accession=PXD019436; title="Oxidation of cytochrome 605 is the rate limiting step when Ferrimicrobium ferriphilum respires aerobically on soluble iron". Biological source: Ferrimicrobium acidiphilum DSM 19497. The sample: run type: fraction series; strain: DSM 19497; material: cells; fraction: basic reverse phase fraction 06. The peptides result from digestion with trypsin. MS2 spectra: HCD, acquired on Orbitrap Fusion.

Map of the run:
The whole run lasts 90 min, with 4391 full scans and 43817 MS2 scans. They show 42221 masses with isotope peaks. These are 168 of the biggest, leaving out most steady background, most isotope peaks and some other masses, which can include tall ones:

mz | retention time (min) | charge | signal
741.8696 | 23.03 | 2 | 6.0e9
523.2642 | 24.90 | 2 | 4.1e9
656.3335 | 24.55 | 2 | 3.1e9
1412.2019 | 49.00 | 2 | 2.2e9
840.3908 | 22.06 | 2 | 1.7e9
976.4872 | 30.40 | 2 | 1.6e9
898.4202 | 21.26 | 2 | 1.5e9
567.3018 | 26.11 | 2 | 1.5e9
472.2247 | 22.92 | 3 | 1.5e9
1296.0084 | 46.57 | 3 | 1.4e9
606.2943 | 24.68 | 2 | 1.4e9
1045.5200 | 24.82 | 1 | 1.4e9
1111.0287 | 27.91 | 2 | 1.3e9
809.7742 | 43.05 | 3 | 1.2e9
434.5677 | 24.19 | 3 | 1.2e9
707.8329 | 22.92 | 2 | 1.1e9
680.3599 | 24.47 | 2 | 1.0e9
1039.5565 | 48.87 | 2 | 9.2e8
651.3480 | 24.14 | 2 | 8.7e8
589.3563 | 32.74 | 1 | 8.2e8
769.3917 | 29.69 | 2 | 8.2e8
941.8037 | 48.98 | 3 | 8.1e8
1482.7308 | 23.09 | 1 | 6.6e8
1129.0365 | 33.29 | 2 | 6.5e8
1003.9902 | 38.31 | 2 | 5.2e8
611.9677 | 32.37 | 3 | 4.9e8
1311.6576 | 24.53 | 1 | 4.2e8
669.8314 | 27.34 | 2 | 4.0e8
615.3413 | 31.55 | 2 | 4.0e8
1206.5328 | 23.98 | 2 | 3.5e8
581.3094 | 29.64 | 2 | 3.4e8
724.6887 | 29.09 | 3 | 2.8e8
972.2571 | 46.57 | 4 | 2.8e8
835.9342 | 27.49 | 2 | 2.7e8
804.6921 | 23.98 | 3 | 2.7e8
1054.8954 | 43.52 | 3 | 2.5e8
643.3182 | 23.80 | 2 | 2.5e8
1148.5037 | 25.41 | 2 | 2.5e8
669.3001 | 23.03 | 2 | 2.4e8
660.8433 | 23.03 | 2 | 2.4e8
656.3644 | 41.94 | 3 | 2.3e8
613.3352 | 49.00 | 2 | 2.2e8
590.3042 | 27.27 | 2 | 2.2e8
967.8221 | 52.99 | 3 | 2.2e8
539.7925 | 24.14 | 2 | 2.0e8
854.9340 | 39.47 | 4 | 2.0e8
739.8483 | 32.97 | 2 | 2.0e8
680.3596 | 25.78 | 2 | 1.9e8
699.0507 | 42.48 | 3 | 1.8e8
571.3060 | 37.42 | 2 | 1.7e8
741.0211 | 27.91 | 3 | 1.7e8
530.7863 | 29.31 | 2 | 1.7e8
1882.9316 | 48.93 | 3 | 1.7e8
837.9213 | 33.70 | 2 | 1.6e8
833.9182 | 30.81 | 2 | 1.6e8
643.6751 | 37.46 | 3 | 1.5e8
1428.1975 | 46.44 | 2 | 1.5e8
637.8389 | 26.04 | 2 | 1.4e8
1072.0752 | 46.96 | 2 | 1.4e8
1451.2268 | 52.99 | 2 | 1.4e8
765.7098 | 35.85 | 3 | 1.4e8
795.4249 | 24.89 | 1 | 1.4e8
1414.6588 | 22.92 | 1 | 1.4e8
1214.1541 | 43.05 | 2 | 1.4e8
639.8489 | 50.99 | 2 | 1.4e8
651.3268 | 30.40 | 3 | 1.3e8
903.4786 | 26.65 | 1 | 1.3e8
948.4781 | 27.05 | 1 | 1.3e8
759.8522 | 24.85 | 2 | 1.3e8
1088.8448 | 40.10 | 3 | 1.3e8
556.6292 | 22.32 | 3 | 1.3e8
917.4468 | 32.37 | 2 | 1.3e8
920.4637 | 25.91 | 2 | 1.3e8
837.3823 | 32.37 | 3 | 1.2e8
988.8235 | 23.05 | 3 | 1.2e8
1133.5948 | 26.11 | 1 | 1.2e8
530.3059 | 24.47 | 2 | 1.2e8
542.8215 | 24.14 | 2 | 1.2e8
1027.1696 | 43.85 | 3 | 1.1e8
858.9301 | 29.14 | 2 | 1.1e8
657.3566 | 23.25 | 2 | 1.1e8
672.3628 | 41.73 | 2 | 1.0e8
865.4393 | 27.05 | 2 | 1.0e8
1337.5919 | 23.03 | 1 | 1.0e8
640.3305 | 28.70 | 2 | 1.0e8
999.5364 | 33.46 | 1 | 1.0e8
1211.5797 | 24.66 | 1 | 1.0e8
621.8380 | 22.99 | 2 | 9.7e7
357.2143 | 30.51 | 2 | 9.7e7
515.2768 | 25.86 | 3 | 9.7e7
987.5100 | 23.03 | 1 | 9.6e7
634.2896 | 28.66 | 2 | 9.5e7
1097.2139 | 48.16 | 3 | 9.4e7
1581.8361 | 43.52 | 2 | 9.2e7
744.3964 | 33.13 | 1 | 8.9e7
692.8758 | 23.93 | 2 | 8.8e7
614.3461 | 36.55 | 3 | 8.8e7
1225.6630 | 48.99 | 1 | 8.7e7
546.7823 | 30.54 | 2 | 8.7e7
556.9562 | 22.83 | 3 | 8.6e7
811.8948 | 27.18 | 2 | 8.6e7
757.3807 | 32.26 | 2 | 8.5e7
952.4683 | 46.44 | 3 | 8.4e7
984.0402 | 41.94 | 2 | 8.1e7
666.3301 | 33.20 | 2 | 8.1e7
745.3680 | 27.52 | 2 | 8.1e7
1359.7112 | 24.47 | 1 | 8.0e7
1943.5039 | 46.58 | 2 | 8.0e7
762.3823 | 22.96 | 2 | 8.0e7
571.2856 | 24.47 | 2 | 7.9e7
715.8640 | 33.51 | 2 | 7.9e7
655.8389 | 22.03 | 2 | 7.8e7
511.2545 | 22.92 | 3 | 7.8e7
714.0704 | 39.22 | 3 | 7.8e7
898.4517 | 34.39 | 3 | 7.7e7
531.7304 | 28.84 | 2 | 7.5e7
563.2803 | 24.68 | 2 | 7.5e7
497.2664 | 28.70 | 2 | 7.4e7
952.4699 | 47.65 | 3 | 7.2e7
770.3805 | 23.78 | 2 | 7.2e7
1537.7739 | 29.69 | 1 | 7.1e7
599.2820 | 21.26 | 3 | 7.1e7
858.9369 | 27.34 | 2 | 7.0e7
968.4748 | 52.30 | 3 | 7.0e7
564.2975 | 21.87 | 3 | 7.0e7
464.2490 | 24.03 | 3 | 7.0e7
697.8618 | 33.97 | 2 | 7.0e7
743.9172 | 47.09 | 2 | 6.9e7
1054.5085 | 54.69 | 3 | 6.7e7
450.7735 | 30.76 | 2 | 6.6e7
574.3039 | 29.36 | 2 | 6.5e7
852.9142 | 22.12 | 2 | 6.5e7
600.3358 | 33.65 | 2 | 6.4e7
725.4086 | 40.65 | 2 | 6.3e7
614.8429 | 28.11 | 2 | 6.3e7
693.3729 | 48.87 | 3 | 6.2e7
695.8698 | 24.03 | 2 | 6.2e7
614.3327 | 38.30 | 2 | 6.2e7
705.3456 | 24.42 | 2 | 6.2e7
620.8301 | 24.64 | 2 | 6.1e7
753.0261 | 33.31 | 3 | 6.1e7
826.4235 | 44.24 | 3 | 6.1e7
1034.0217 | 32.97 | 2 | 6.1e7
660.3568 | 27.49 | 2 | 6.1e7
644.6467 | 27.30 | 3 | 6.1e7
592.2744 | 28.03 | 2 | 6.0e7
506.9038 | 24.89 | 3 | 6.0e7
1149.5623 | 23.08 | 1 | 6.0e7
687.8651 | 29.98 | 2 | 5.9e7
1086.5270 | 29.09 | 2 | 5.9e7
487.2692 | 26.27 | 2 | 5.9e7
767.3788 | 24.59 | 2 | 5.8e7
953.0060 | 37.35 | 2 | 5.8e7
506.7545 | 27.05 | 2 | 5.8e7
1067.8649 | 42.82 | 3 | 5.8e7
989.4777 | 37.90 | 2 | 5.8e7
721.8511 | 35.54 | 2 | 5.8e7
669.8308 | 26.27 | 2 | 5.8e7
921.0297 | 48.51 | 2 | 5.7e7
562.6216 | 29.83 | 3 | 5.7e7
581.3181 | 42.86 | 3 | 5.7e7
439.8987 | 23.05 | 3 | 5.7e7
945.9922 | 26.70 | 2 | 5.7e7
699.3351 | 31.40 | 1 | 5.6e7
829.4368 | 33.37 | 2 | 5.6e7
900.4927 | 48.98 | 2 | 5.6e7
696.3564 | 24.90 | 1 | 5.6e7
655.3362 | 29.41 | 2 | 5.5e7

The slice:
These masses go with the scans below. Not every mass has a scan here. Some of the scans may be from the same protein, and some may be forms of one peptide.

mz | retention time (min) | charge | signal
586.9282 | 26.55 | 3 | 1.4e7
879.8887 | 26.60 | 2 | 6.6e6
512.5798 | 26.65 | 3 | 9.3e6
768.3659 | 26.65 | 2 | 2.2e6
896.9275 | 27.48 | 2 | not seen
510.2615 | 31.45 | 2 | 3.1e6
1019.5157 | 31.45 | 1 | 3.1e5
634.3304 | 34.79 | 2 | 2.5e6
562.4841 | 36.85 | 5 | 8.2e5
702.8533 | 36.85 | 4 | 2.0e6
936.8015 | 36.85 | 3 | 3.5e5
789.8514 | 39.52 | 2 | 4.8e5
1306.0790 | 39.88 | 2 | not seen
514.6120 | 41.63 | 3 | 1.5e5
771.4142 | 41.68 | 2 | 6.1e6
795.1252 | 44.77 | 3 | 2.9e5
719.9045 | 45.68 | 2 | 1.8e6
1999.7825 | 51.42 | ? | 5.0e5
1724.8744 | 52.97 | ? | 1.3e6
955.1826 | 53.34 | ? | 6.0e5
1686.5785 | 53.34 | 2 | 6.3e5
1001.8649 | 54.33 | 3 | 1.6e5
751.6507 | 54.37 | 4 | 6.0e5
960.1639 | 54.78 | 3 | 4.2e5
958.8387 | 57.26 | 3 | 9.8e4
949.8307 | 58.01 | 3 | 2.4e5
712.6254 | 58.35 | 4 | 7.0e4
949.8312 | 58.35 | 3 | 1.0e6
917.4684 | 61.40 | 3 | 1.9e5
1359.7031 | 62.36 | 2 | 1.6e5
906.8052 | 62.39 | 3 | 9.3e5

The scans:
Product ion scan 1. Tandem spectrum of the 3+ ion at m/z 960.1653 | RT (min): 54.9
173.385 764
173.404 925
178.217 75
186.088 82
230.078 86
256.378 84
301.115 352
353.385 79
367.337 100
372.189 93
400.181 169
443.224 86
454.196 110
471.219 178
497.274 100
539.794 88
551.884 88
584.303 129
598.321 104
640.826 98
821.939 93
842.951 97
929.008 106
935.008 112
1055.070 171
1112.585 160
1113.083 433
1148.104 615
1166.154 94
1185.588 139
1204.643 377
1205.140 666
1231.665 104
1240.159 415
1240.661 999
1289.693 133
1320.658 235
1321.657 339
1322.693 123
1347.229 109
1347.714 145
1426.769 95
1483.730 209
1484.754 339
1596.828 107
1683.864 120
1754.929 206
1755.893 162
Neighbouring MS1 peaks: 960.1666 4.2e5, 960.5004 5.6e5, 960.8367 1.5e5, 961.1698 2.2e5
Marked peaks: {"y9": 1185.588, "y12 +GQI": 1483.730, "y13 +I": 1596.828, "y14 +S": 1683.864, "y15 +A": 1754.929, "y18++ +QLL": 1055.070, "y19++ +D": 1112.585, "y20++ +A": 1148.104, "y21++ +I": 1204.643, "y22++ +A": 1240.159, "y23++ +V": 1289.693, "y24++ +D": 1347.229, "b2 +AN": 186.088, "b3 +D": 301.115, "b4 +V": 400.181, "b5 +A": 471.219, "b6 +I": 584.303, "y10-H2O++": 640.826, "y22-NH3++": 1231.665, "b5-NH3": 454.196, "a4": 372.189, "a5": 443.224, "y21++ iso1": 1205.140, "y22++ iso1": 1240.661}
Sequences that fit:
* ANDVAIADQLLASIGQISDIFW(+31.99)ETKK [35%]
Protein: Superoxide dismutase [Ni] (sodN, A0A0D8FWJ3), if the peptide is right

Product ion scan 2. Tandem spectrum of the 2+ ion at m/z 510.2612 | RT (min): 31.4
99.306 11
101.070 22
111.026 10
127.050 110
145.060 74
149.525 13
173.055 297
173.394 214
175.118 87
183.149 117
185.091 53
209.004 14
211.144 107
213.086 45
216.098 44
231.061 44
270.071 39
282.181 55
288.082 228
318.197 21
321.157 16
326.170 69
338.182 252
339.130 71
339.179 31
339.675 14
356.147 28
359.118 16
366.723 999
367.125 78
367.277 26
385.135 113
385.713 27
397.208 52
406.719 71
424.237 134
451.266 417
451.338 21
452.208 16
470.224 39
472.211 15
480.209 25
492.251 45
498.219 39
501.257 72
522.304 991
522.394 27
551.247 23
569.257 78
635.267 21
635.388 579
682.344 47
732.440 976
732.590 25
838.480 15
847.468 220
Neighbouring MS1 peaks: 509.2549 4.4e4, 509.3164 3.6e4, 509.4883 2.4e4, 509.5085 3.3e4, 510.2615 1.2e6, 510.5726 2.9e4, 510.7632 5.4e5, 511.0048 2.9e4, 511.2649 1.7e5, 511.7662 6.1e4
Marked peaks: {"y1 +R": 175.118, "y2 +Y": 338.182, "y3 +L": 451.266, "y4 +A": 522.304, "y5 +L": 635.388, "y5++": 318.197, "y6 +P": 732.440, "y6++": 366.723, "y7 +D": 847.468, "y7++": 424.237, "b2 +GD": 173.055, "b3 +D": 288.082, "b4 +P": 385.135, "b5 +L": 498.219, "b6 +A": 569.257, "b7 +L": 682.344, "y2-NH3": 321.157, "b3-H2O": 270.071, "b4-H2O": 367.125, "b5-H2O": 480.209, "b6-H2O": 551.247, "a2": 145.060, "a5": 470.224, "p-H2O++": 501.257, "int PL-CO": 183.149, "int DP-CO": 185.091, "int PL": 211.144, "int DP": 213.086, "int DD": 231.061, "int PLA": 282.181, "int DPL": 326.170, "int DPLA": 397.208}
Sequences that fit:
* GDDPLALYR [99%]
Protein: D-aminopeptidase (dppA, A0A0D8FT29)

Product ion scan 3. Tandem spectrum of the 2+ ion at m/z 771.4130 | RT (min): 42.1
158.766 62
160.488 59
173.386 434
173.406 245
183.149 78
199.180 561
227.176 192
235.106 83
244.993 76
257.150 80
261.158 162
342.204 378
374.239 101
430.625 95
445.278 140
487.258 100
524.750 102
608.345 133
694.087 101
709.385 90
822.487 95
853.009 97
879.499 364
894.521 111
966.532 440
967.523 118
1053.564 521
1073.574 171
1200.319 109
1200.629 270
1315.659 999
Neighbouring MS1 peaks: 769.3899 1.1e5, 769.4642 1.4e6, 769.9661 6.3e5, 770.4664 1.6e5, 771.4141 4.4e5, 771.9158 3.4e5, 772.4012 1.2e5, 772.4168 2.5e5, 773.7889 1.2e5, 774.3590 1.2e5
Marked peaks: {"y3 +GGK": 261.158, "y4 +L": 374.239, "y5 +A": 445.278, "y6 +Y": 608.345, "y7 +T": 709.385, "y8 +L": 822.487, "y9 +G": 879.499, "y10 +S": 966.532, "y11 +S": 1053.564, "y12 +F": 1200.629, "y13 +D": 1315.659, "b2 +II": 227.176, "b3 +D": 342.204, "a2": 199.180}
Sequences that fit:
* IIDFSSGLTYALGGK [99%]
Protein: Cell division protein SepF (sepF, A0A0D8FWK0)

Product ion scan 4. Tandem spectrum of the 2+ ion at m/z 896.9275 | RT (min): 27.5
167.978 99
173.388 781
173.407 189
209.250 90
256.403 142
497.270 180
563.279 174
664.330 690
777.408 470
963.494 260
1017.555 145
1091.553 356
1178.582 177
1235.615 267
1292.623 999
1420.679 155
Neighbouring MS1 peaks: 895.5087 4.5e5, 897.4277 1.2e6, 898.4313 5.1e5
Marked peaks: {"y5": 563.279, "y6 +T": 664.330, "y7 +I": 777.408, "y8 +W": 963.494, "y9 +Q": 1091.553, "y10 +S": 1178.582, "y11 +G": 1235.615, "y12 +G": 1292.623, "y13 +Q": 1420.679}
Sequences that fit:
* VADSQGGSQWITSTEAR [99%]
Protein: Riboflavin biosynthesis protein RibD (ribD2, A0A0D8FST3)

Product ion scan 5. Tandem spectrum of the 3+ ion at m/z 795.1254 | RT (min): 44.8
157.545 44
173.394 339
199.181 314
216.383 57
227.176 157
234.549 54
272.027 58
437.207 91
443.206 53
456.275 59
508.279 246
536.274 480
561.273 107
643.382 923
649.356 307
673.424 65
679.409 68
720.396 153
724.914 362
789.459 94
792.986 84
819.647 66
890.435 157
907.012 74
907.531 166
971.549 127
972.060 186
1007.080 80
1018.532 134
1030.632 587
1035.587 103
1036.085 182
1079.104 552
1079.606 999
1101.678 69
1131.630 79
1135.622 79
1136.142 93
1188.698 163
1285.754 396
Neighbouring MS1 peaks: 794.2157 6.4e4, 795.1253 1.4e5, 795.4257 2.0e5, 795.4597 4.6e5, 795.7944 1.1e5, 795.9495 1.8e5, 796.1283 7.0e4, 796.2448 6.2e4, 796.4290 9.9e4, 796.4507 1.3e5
Marked peaks: {"y7": 890.435, "y8 +K": 1018.532, "y9 +I": 1131.630, "y16++": 971.549, "y17++ +A": 1007.080, "y18++ +G": 1035.587, "y19++ +S": 1079.104, "y20++ +L": 1135.622, "b2 +LL": 227.176, "y7-NH3++": 437.207, "a2": 199.181, "p-NH3+++": 789.459, "y18++ iso1": 1036.085, "y19++ iso1": 1079.606}
Sequences that fit:
* LLSGAETQLLLLIKPQFEVDR [90%]
Protein: 16S/23S rRNA (Cytidine-2'-O)-methyltransferase TlyA (tlyA, A0A0D8FXV3)

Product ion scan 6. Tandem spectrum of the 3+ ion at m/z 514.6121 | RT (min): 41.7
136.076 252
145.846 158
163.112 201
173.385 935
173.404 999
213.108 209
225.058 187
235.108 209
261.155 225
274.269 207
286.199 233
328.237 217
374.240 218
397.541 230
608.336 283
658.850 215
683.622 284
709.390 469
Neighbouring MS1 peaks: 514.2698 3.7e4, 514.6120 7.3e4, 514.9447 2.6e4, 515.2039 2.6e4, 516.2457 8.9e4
Same neutral mass as scan 3, in a different charge state and at about the same time. Shared peaks include scan 3's y3, y4, y6 and y7.
Marked peaks: {"y3 +GGK": 261.155, "y4 +L": 374.240, "y6 +YA": 608.336, "y7 +T": 709.390, "immonium Y": 136.076}
Sequences that fit:
* IIDFSSGLTYALGGK [90%]
Protein: Cell division protein SepF (sepF, A0A0D8FWK0)

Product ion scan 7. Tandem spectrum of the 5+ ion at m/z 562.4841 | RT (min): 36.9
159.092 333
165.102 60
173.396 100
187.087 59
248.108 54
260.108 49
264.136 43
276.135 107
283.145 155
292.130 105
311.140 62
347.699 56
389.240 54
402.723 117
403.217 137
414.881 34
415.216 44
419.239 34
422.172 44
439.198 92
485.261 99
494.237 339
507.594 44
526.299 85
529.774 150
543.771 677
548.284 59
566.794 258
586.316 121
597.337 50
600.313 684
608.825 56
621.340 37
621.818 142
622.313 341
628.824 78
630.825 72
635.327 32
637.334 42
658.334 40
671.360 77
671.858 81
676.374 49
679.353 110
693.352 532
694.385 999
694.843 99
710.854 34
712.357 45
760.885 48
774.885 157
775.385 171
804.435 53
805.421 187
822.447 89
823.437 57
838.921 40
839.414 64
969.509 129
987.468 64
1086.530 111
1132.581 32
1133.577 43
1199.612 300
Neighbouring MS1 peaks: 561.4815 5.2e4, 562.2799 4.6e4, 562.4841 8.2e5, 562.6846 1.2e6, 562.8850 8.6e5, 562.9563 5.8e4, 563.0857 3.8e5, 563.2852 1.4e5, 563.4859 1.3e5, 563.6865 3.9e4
Marked peaks: {"y3 +LEK": 389.240, "y4 +H": 526.299, "y5 +A": 597.337, "y6 +P": 694.385, "y6++": 347.699, "y7 +Q": 822.447, "y8 +F": 969.509, "y8++": 485.261, "y9 +Y": 1132.581, "y9++": 566.794, "y10++ +Q": 630.825, "y11++ +Y": 712.357, "b9": 987.468, "b9++": 494.237, "b10 +V": 1086.530, "b10++": 543.771, "b11 +L": 1199.612, "b11++": 600.313, "b12++ +W": 693.352, "b13++ +Y": 774.885, "b14++ +Q": 838.921, "y6-H2O": 676.374, "y7-H2O": 804.435, "y7-NH3": 805.421, "y7-H2O++": 402.723, "y7-NH3++": 403.217, "y10-H2O++": 621.818, "y10-NH3++": 622.313, "int YQ-CO": 264.136, "int FQ": 276.135, "int YF-CO": 283.145, "int YQ": 292.130, "int YF": 311.140, "int PAHL": 419.239, "int QYF": 439.198, "int PAHLE": 548.284, "immonium W": 159.092, "b13++ iso1": 775.385, "y9 iso1": 1133.577}
Sequences that fit:
* AAEVNHHLDVLWYQYFQPAHLEK [99%]
Protein: Superoxide dismutase [Ni] (sodN, A0A0D8FWJ3)

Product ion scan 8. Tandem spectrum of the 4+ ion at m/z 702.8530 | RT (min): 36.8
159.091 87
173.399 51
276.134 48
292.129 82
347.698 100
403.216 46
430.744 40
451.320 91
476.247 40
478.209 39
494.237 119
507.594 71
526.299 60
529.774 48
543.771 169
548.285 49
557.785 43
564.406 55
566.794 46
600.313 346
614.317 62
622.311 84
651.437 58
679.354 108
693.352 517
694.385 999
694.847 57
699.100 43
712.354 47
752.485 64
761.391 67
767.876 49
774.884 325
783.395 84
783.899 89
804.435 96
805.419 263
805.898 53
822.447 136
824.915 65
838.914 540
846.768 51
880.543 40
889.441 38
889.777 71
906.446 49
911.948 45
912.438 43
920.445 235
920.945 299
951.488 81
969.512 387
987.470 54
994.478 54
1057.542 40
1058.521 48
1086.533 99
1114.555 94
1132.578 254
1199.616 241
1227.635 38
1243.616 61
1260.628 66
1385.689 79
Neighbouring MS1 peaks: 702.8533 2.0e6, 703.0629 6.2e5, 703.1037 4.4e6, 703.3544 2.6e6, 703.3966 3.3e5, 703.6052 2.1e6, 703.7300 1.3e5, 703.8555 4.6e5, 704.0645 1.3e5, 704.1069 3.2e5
Same neutral mass as scan 7, at another charge and at about the same time. Recurring here: scan 7's y4, y6, y6++, y7, y8, y9, y9++ and y11++.
Marked peaks: {"y4": 526.299, "y6 +PA": 694.385, "y6++": 347.698, "y7 +Q": 822.447, "y8 +F": 969.512, "y9 +Y": 1132.578, "y9++": 566.794, "y10 +Q": 1260.628, "y11++ +Y": 712.354, "y21+++": 889.441, "b9": 987.470, "b9++": 494.237, "b10 +V": 1086.533, "b10++": 543.771, "b11 +L": 1199.616, "b11++": 600.313, "b12 +W": 1385.689, "b12++": 693.352, "b13++ +Y": 774.884, "b14++ +Q": 838.914, "b15++ +Y": 920.445, "y7-H2O": 804.435, "y7-NH3": 805.419, "y7-NH3++": 403.216, "y9-H2O++": 557.785, "y10-NH3": 1243.616, "y10-NH3++": 622.311, "int FQ": 276.134, "int YQ": 292.129, "int WYQ": 478.209, "int PAHLE": 548.285, "immonium W": 159.091, "y21+++ iso1": 889.777, "b15++ iso1": 920.945}
Sequences that fit:
* AAEVNHHLDVLWYQYFQPAHLEK [99%]
Protein: Superoxide dismutase [Ni] (sodN, A0A0D8FWJ3)

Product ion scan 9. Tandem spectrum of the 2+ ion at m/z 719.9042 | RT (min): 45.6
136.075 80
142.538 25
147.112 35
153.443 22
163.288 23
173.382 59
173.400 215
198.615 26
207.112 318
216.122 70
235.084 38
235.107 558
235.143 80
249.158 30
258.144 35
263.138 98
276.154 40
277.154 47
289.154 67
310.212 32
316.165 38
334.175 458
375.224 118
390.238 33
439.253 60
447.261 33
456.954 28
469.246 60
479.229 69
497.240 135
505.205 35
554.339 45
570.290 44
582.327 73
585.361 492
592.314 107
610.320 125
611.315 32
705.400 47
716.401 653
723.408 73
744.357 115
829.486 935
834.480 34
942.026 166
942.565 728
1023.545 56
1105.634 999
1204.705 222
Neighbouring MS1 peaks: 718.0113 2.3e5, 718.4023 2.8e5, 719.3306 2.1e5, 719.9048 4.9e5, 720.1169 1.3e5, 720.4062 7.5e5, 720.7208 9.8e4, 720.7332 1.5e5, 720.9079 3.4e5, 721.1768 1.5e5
Marked peaks: {"y1 +K": 147.112, "y2 +Q(+0.98)": 276.154, "y3 +V": 375.224, "y5 +PI": 585.361, "y6 +M": 716.401, "y7 +L": 829.486, "y8 +L": 942.565, "y9 +Y": 1105.634, "y10 +V": 1204.705, "b2 +SF": 235.107, "b3 +V": 334.175, "b4 +Y": 497.240, "b5 +L": 610.320, "b6 +L": 723.408, "y2-H2O": 258.144, "b3-H2O": 316.165, "b4-H2O": 479.229, "b5-H2O": 592.314, "b6-H2O": 705.400, "a2": 207.112, "a4": 469.246, "a5": 582.327, "int VY-CO": 235.143, "int YL-CO": 249.158, "int VY": 263.138, "int YL": 277.154, "int PIV": 310.212, "int YLL": 390.238, "int PIVQ(+0.98)": 439.253, "immonium Y": 136.075}
Sequences that fit:
* SFVYLLMPIVQ(+0.98)K [99%]
Protein: DNA polymerase III subunit beta (dnaN, A0A0D8FT37)

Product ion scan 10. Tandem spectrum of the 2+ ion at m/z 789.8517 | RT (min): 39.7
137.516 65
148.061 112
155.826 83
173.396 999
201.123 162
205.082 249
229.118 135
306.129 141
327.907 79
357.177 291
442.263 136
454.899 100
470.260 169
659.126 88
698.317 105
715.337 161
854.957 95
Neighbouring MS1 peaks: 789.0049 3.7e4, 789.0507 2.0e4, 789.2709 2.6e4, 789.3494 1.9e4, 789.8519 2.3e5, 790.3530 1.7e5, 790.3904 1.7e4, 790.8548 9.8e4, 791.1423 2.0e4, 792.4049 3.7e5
Marked peaks: {"y1 +E": 148.061, "y2 +G": 205.082, "y3 +T": 306.129, "b2 +DI": 229.118, "b4 +AG": 357.177, "b5 +I": 470.260, "b7 +NM": 715.337, "b7-NH3": 698.317, "a2": 201.123, "a5": 442.263}
Sequences that fit:
* DIAGINMLNDTDTGE [99%]
Protein: DNA polymerase III subunit beta (dnaN, A0A0D8FT37)

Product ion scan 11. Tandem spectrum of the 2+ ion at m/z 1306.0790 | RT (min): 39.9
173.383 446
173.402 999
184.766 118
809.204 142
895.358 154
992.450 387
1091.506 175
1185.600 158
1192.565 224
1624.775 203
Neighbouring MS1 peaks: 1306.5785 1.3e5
Marked peaks: {"y9": 992.450, "y10 +V": 1091.506, "y11 +T": 1192.565, "y15": 1624.775}
Sequences that fit:
* DEVDDANDLAM(+15.99)TLTVN(+0.98)GELMQSGR [35%]
* DEVDDANDLAM(+15.99)TLTVNGELMQ(+0.98)SGR [15%]
Positional isomers that this scan does not fully resolve.
Protein: Ureidoglycolate lyase (FEAC_00460, A0A0D8FY25), if the peptide is right

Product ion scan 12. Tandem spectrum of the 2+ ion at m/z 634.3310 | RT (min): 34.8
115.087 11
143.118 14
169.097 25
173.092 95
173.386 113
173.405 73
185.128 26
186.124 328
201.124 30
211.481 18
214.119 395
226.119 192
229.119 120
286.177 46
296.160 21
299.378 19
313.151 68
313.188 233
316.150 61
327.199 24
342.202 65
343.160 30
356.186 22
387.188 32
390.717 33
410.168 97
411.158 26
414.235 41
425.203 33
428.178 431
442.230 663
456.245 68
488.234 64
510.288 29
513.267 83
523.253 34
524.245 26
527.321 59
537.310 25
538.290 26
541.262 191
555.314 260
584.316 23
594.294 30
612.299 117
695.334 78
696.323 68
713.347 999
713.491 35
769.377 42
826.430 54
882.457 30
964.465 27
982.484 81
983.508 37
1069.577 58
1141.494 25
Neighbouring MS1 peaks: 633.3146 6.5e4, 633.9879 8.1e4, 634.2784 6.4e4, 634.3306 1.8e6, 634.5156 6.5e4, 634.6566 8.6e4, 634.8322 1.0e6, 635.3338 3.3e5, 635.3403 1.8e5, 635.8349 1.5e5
Marked peaks: none made
Sequences that fit: unassigned

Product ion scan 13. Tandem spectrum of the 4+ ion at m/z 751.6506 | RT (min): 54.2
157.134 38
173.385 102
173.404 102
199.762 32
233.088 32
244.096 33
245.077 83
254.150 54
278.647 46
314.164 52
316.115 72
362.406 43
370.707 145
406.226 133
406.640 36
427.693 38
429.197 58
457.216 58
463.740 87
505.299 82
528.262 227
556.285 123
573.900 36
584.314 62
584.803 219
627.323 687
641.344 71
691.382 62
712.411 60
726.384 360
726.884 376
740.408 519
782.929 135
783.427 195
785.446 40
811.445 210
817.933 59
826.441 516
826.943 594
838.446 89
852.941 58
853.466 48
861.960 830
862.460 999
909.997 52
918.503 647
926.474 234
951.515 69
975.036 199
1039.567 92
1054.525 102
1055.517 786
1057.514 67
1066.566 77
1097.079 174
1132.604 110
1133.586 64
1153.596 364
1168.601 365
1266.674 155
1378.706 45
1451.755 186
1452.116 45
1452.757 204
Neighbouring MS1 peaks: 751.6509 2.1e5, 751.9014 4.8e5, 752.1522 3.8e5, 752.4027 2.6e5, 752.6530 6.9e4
Marked peaks: {"y4": 505.299, "y5 +W": 691.382, "y6 +F": 838.446, "y8 +DI": 1066.566, "y9 +S": 1153.596, "y10 +I": 1266.674, "y12 +GQ": 1451.755, "y12++": 726.384, "y13++ +I": 782.929, "y14++ +S": 826.441, "y15++ +A": 861.960, "y16++ +L": 918.503, "y17++ +L": 975.036, "y18++ +Q(+0.98)": 1039.567, "y19++ +D": 1097.079, "y20++ +A": 1132.604, "b4": 457.216, "b5 +V": 556.285, "b5++": 278.647, "b6 +A": 627.323, "b6++": 314.164, "b7 +I": 740.408, "b7++": 370.707, "b8 +A": 811.445, "b8++": 406.226, "b9 +D": 926.474, "b9++": 463.740, "b10 +Q(+0.98)": 1055.517, "b10++": 528.262, "b11 +L": 1168.601, "b11++": 584.803, "b12++ +L": 641.344, "y14-NH3++": 817.933, "y16-NH3++": 909.997, "a7": 712.411, "int DQ(+0.98)": 245.077, "int ADQ(+0.98)": 316.115, "int IADQ(+0.98)": 429.197, "y12++ iso1": 726.884, "y13++ iso1": 783.427, "y14++ iso1": 826.943, "y15++ iso1": 862.460, "y12 iso1": 1452.757}
Sequences that fit:
* RANDVAIADQ(+0.98)LLASIGQISDIFWETKK [99%]
Protein: Superoxide dismutase [Ni] (sodN, A0A0D8FWJ3)

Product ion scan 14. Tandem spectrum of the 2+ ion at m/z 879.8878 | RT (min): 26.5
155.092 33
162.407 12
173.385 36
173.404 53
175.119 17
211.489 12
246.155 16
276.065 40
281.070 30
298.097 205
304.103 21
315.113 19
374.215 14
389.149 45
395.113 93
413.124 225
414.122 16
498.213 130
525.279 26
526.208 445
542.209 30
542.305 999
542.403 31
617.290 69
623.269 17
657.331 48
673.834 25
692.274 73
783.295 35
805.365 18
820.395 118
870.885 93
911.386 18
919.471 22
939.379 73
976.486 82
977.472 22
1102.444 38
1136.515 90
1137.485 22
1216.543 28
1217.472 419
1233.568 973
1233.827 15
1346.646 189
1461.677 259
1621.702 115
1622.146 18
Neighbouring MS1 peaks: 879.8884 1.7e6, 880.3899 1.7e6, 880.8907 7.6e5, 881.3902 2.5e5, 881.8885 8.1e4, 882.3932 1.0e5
Marked peaks: {"y1 +R": 175.119, "y2 +A": 246.155, "y3 +Q": 374.215, "y5 +PA": 542.305, "y6 +D": 657.331, "y7 +Y": 820.395, "y8 +V": 919.471, "y9 +G": 976.486, "y10 +C(+57.02)": 1136.515, "y11 +P": 1233.568, "y11++": 617.290, "y12 +L": 1346.646, "y12++": 673.834, "y13 +D": 1461.677, "y14 +C(+57.02)": 1621.702, "b2 +HC(+57.02)": 298.097, "b3 +D": 413.124, "b4 +L": 526.208, "b6 +PC(+57.02)": 783.295, "b8 +GV": 939.379, "b9 +Y": 1102.444, "b10 +D": 1217.472, "y5-NH3": 525.279, "y11-NH3": 1216.543, "b3-H2O": 395.113, "a4": 498.213, "a8": 911.386, "p-H2O++": 870.885, "int C(+57.02)D": 276.065, "int PC(+57.02)G": 315.113, "int C(+57.02)DL": 389.149, "int PC(+57.02)GVYD": 692.274}
Sequences that fit:
* HC(+57.02)DLPC(+57.02)GVYDPAQAR [99%]
Protein: Superoxide dismutase [Ni] (sodN, A0A0D8FWJ3)

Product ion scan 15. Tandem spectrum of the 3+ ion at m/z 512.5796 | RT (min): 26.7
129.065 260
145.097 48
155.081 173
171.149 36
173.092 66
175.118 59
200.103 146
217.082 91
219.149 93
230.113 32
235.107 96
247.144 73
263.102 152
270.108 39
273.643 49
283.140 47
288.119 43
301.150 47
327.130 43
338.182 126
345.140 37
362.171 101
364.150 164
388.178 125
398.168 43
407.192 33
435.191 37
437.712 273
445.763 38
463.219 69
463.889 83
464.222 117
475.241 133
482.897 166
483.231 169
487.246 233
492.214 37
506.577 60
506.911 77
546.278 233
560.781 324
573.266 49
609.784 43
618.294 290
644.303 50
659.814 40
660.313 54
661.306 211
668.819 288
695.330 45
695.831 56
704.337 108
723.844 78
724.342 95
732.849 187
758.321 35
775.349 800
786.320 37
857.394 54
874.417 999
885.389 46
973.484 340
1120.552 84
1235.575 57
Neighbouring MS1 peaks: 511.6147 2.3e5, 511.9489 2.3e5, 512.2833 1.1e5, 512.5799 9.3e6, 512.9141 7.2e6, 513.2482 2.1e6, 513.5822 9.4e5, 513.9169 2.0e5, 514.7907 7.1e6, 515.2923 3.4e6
Marked peaks: {"y1 +R": 175.118, "y2 +Y": 338.182, "y3 +H": 475.241, "y4 +A": 546.278, "y4++": 273.643, "y5 +D": 661.306, "y6 +N": 775.349, "y6++": 388.178, "y7 +V": 874.417, "y7++": 437.712, "y8 +V": 973.484, "y8++": 487.246, "y9 +F": 1120.552, "y9++": 560.781, "y10 +D": 1235.575, "y10++": 618.294, "y11++ +T": 668.819, "y12++ +A": 704.337, "y13++ +G": 732.849, "b2 +AG": 129.065, "b3 +A": 200.103, "b4 +T": 301.150, "y6-NH3": 758.321, "y7-NH3": 857.394, "y10-NH3++": 609.784, "y11-H2O++": 659.814, "y12-H2O++": 695.330, "y13-H2O++": 723.844, "b4-H2O": 283.140, "b5-H2O": 398.168, "b7-H2O": 644.303, "p-H2O+++": 506.577, "int AT-CO": 145.097, "int AT-H2O": 155.081, "int AT": 173.092, "int TD": 217.082, "int FV-CO": 219.149, "int GAT": 230.113, "int DF-CO": 235.107, "int FV": 247.144, "int DF": 263.102, "int ATD-H2O": 270.108, "int ATD": 288.119, "int GATD": 345.140, "int DFV": 362.171, "int TDF": 364.150, "int TDFV": 463.219, "p-H2O+++ iso1": 506.911, "y11-H2O++ iso1": 660.313, "y12-H2O++ iso1": 695.831, "y13-H2O++ iso1": 724.342}
Sequences that fit:
* AGATDFVVNDAHYR [99%]
Protein: D-aminopeptidase (dppA, A0A0D8FT29)

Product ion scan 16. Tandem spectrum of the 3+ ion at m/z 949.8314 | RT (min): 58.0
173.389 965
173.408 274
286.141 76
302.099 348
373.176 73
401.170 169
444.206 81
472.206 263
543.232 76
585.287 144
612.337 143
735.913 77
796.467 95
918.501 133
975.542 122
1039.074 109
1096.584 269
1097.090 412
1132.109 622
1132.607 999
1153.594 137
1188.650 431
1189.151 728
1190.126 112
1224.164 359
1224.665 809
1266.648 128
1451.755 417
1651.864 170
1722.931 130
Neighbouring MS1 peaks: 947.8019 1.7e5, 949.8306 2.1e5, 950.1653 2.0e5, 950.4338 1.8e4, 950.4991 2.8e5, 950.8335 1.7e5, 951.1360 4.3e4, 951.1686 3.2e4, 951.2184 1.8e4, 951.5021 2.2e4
Against scan 13, the neutral mass is about 156.10 Da lighter. Shared peaks include scan 13's y9, y12 and y16++.
Marked peaks: {"y9": 1153.594, "y12 +GQI": 1451.755, "y14 +SI": 1651.864, "y15 +A": 1722.931, "y16++ +L": 918.501, "y18++ +QL": 1039.074, "y19++ +D": 1096.584, "y20++ +A": 1132.109, "y21++ +I": 1188.650, "y22++ +A": 1224.164, "b3 +AN(+0.98)D": 302.099, "b4 +V": 401.170, "b5 +A": 472.206, "b6 +I": 585.287, "a4": 373.176, "int DVA": 286.141, "y19++ iso1": 1097.090, "y20++ iso1": 1132.607, "y21++ iso1": 1189.151, "y22++ iso1": 1224.665}
Sequences that fit:
* AN(+0.98)DVAIADQLLASIGQISDIFWETKK [90%]
Protein: Superoxide dismutase [Ni] (sodN, A0A0D8FWJ3)

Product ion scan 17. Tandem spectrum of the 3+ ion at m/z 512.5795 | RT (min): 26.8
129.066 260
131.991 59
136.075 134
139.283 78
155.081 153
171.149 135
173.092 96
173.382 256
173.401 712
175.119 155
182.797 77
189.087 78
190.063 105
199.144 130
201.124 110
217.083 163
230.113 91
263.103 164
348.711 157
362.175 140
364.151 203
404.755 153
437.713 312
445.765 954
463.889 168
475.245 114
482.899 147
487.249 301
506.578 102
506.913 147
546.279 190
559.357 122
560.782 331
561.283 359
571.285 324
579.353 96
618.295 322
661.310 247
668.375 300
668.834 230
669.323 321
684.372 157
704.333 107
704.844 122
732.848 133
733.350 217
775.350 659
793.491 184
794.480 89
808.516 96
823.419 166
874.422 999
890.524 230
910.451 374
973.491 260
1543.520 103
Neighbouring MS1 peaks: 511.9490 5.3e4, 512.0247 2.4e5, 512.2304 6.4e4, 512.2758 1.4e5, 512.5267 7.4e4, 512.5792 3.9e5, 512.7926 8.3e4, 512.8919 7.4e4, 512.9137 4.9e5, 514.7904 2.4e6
Same precursor as scan 15 and at about the same time. Recurring here: scan 15's y7, y7++, y8, y8++, y9++, y10++, y12++ and y13++.
Marked peaks: {"y1 +R": 175.119, "y3 +HY": 475.245, "y4 +A": 546.279, "y5 +D": 661.310, "y6 +N": 775.350, "y7 +V": 874.422, "y7++": 437.713, "y8 +V": 973.491, "y8++": 487.249, "y9++ +F": 560.782, "y10++ +D": 618.295, "y12++ +AT": 704.333, "y13++ +G": 732.848, "b2 +AG": 129.066, "p-H2O+++": 506.578, "p-NH3+++": 506.913, "int GAT": 230.113, "int DFV": 362.175, "int TDF": 364.151, "immonium Y": 136.075, "y9++ iso1": 561.283, "y13++ iso1": 733.350}
Sequences that fit:
* AGATDFVVNDAHYR [99%]
Protein: D-aminopeptidase (dppA, A0A0D8FT29)

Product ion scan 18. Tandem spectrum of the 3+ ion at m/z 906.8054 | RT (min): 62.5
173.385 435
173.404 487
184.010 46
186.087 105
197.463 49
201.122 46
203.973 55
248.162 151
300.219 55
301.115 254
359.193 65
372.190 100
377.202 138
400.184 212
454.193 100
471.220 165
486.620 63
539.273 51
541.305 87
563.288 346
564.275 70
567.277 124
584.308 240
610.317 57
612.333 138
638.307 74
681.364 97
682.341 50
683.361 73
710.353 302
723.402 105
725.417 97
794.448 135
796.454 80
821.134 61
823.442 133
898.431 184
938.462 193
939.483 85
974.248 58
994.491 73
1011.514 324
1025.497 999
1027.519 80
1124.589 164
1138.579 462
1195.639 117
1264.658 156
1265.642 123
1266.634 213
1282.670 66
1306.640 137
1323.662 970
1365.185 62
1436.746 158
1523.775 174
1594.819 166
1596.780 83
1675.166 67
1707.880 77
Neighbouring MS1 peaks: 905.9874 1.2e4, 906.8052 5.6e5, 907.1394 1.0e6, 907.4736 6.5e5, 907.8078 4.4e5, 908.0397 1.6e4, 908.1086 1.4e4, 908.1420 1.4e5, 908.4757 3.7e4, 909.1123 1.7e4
Marked peaks: {"y2 +TK": 248.162, "y3 +E": 377.202, "y4 +W": 563.288, "y5 +F": 710.353, "y6 +I": 823.442, "y7 +D": 938.462, "y8 +S": 1025.497, "y9 +I": 1138.579, "y10 +Q": 1266.634, "y11 +G": 1323.662, "y12 +I": 1436.746, "y13 +S": 1523.775, "y14 +A": 1594.819, "y15 +L": 1707.880, "b2 +AN": 186.087, "b3 +D": 301.115, "b4 +V": 400.184, "b5 +A": 471.220, "b6 +I": 584.308, "b9 +ADQ": 898.431, "b10 +L": 1011.514, "b11 +L": 1124.589, "b12 +A": 1195.639, "b13 +S": 1282.670, "y3-H2O": 359.193, "y11-NH3": 1306.640, "b5-NH3": 454.193, "b6-NH3": 567.277, "b7-NH3": 638.307, "b10-NH3": 994.491, "b13-H2O": 1264.658, "b13-NH3": 1265.642, "a4": 372.190, "int SI": 201.122}
Sequences that fit:
* ANDVAIADQLLASIGQISDIFWETK [99%]
Protein: Superoxide dismutase [Ni] (sodN, A0A0D8FWJ3)

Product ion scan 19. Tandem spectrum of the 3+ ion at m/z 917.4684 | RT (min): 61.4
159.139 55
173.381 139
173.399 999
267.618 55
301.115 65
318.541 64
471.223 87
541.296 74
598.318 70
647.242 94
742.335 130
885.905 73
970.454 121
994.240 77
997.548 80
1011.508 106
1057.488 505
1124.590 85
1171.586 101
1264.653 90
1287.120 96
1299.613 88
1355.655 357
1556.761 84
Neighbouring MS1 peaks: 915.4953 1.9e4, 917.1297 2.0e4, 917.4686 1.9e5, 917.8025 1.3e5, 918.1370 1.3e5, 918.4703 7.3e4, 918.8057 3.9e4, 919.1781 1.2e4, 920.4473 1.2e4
Marked peaks: {"y5": 742.335, "y7 +DI": 970.454, "y8 +S": 1057.488, "y11 +GQI": 1355.655, "b3 +AND": 301.115, "b5 +VA": 471.223, "b10": 1011.508, "b11 +L": 1124.590, "b13-H2O": 1264.653}
Sequences that fit:
* ANDVAIADQLLASIGQISDIFW(+31.99)ETK [35%]
Protein: Superoxide dismutase [Ni] (sodN, A0A0D8FWJ3), if the peptide is right

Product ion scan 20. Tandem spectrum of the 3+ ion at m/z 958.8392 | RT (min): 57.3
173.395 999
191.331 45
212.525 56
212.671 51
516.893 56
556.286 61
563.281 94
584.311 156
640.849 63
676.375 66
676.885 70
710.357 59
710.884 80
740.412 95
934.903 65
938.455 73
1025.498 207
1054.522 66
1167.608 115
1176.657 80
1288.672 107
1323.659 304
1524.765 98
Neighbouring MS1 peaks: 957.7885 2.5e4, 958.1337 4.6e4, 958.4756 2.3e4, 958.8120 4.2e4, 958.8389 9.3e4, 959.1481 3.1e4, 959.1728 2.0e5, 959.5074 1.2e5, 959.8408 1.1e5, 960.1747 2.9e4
Compared with scan 18, the neutral mass is about 156.10 Da heavier. The peaks in common include that scan's y4, y5, y7, y8 and y11. Shifted by that mass: that scan's b4 to 556.286 (b5 here), b6 to 740.412 (b7 here), b9 to 1054.522 (b10 here), b10 to 1167.608 (b11 here).
Marked peaks: {"y4": 563.281, "y5 +F": 710.357, "y7 +DI": 938.455, "y8 +S": 1025.498, "y11 +GQI": 1323.659, "b5": 556.286, "b7 +AI": 740.412, "b10 +ADQ": 1054.522, "b11 +L": 1167.608, "b11++": 584.311, "b12++ +L": 640.849, "b13++ +A": 676.375, "b14-H2O++": 710.884}
Sequences that fit:
* RANDVAIADQLLASIGQISDIFWETK [90%]
Protein: Superoxide dismutase [Ni] (sodN, A0A0D8FWJ3)

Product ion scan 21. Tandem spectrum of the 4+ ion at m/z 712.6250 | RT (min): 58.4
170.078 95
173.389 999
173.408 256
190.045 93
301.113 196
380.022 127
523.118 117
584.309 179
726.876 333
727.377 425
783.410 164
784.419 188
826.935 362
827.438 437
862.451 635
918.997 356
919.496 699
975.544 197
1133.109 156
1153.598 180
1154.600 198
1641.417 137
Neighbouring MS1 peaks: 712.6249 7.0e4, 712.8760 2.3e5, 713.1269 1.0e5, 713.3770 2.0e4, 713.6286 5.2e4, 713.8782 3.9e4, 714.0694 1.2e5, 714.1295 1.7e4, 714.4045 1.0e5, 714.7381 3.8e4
Against scan 13, this peptide measures about 156.10 Da lighter. Shared peaks include scan 13's y9. Moved by the same mass: scan 13's b4 to 301.113 (b3 here), b7 to 584.309 (b6 here).
Marked peaks: {"y9": 1153.598, "y12++ +GQ(+0.98)I": 726.876, "y13++ +I": 783.410, "y14++ +S": 826.935, "y15++ +A": 862.451, "y16++ +L": 918.997, "y17++ +L": 975.544, "b3 +AND": 301.113, "b6 +VAI": 584.309, "y12++ iso1": 727.377, "y14++ iso1": 827.438, "y16++ iso1": 919.496, "y9 iso1": 1154.600}
Sequences that fit:
* ANDVAIADQLLASIGQ(+0.98)ISDIFWETKK [85%]
Protein: Superoxide dismutase [Ni] (sodN, A0A0D8FWJ3)

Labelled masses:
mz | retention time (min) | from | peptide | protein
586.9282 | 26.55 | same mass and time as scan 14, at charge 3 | HC(+57.02)DLPC(+57.02)GVYDPAQAR | sodN
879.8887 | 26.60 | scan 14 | HC(+57.02)DLPC(+57.02)GVYDPAQAR | sodN
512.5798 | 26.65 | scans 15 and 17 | AGATDFVVNDAHYR | dppA
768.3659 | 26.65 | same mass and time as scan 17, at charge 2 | AGATDFVVNDAHYR | dppA
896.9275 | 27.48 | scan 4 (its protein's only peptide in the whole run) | VADSQGGSQWITSTEAR | ribD2 (rests on one peptide)
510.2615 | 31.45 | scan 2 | GDDPLALYR | dppA
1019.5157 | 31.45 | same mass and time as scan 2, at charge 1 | GDDPLALYR | dppA
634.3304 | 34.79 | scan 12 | not assigned | -
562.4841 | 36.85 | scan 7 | AAEVNHHLDVLWYQYFQPAHLEK | sodN
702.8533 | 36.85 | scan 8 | AAEVNHHLDVLWYQYFQPAHLEK | sodN
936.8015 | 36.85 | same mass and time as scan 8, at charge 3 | AAEVNHHLDVLWYQYFQPAHLEK | sodN
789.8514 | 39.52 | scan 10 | DIAGINMLNDTDTGE | dnaN
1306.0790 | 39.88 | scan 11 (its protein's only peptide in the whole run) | DEVDDANDLAM(+15.99)TLTVN(+0.98)GELMQSGR (only a guess) | Ureidoglycolate lyase (A0A0D8FY25), if the peptide is right (rests on one peptide)
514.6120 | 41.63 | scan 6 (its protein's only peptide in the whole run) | IIDFSSGLTYALGGK | sepF (rests on one peptide)
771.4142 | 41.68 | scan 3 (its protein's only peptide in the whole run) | IIDFSSGLTYALGGK | sepF (rests on one peptide)
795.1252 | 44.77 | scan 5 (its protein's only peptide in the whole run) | LLSGAETQLLLLIKPQFEVDR | tlyA (rests on one peptide)
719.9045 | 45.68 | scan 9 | SFVYLLMPIVQ(+0.98)K | dnaN
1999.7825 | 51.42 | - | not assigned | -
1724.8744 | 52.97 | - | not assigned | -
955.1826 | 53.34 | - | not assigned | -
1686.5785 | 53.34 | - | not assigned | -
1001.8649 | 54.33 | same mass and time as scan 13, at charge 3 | RANDVAIADQ(+0.98)LLASIGQISDIFWETKK | sodN
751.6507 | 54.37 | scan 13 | RANDVAIADQ(+0.98)LLASIGQISDIFWETKK | sodN
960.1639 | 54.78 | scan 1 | ANDVAIADQLLASIGQISDIFW(+31.99)ETKK (only a guess) | sodN, if the peptide is right
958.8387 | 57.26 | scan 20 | RANDVAIADQLLASIGQISDIFWETK | sodN
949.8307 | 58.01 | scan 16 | AN(+0.98)DVAIADQLLASIGQISDIFWETKK | sodN
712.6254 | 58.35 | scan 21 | ANDVAIADQLLASIGQ(+0.98)ISDIFWETKK | sodN
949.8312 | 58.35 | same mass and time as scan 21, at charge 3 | ANDVAIADQLLASIGQ(+0.98)ISDIFWETKK | sodN
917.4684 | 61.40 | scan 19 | ANDVAIADQLLASIGQISDIFW(+31.99)ETK (only a guess) | sodN, if the peptide is right
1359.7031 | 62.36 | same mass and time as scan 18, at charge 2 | ANDVAIADQLLASIGQISDIFWETK | sodN
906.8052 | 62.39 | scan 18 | ANDVAIADQLLASIGQISDIFWETK | sodN

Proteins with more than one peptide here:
- Scans 2, 15 and 17: 2 peptides of D-aminopeptidase (dppA, A0A0D8FT29). These scans cover residues 49-62 and 252-260 of its 275 residues.
- Scans 7, 8, 13, 14, 16, 18, 20 and 21: 6 peptides of Superoxide dismutase [Ni] (sodN, A0A0D8FWJ3). These scans cover residues 88-102, 135-157 and 177-203 of its 203 residues. Scans 1 and 19 may belong here too.
- Scans 9 and 10: 2 peptides of DNA polymerase III subunit beta (dnaN, A0A0D8FT37). These scans cover residues 175-189 and 357-368 of its 368 residues.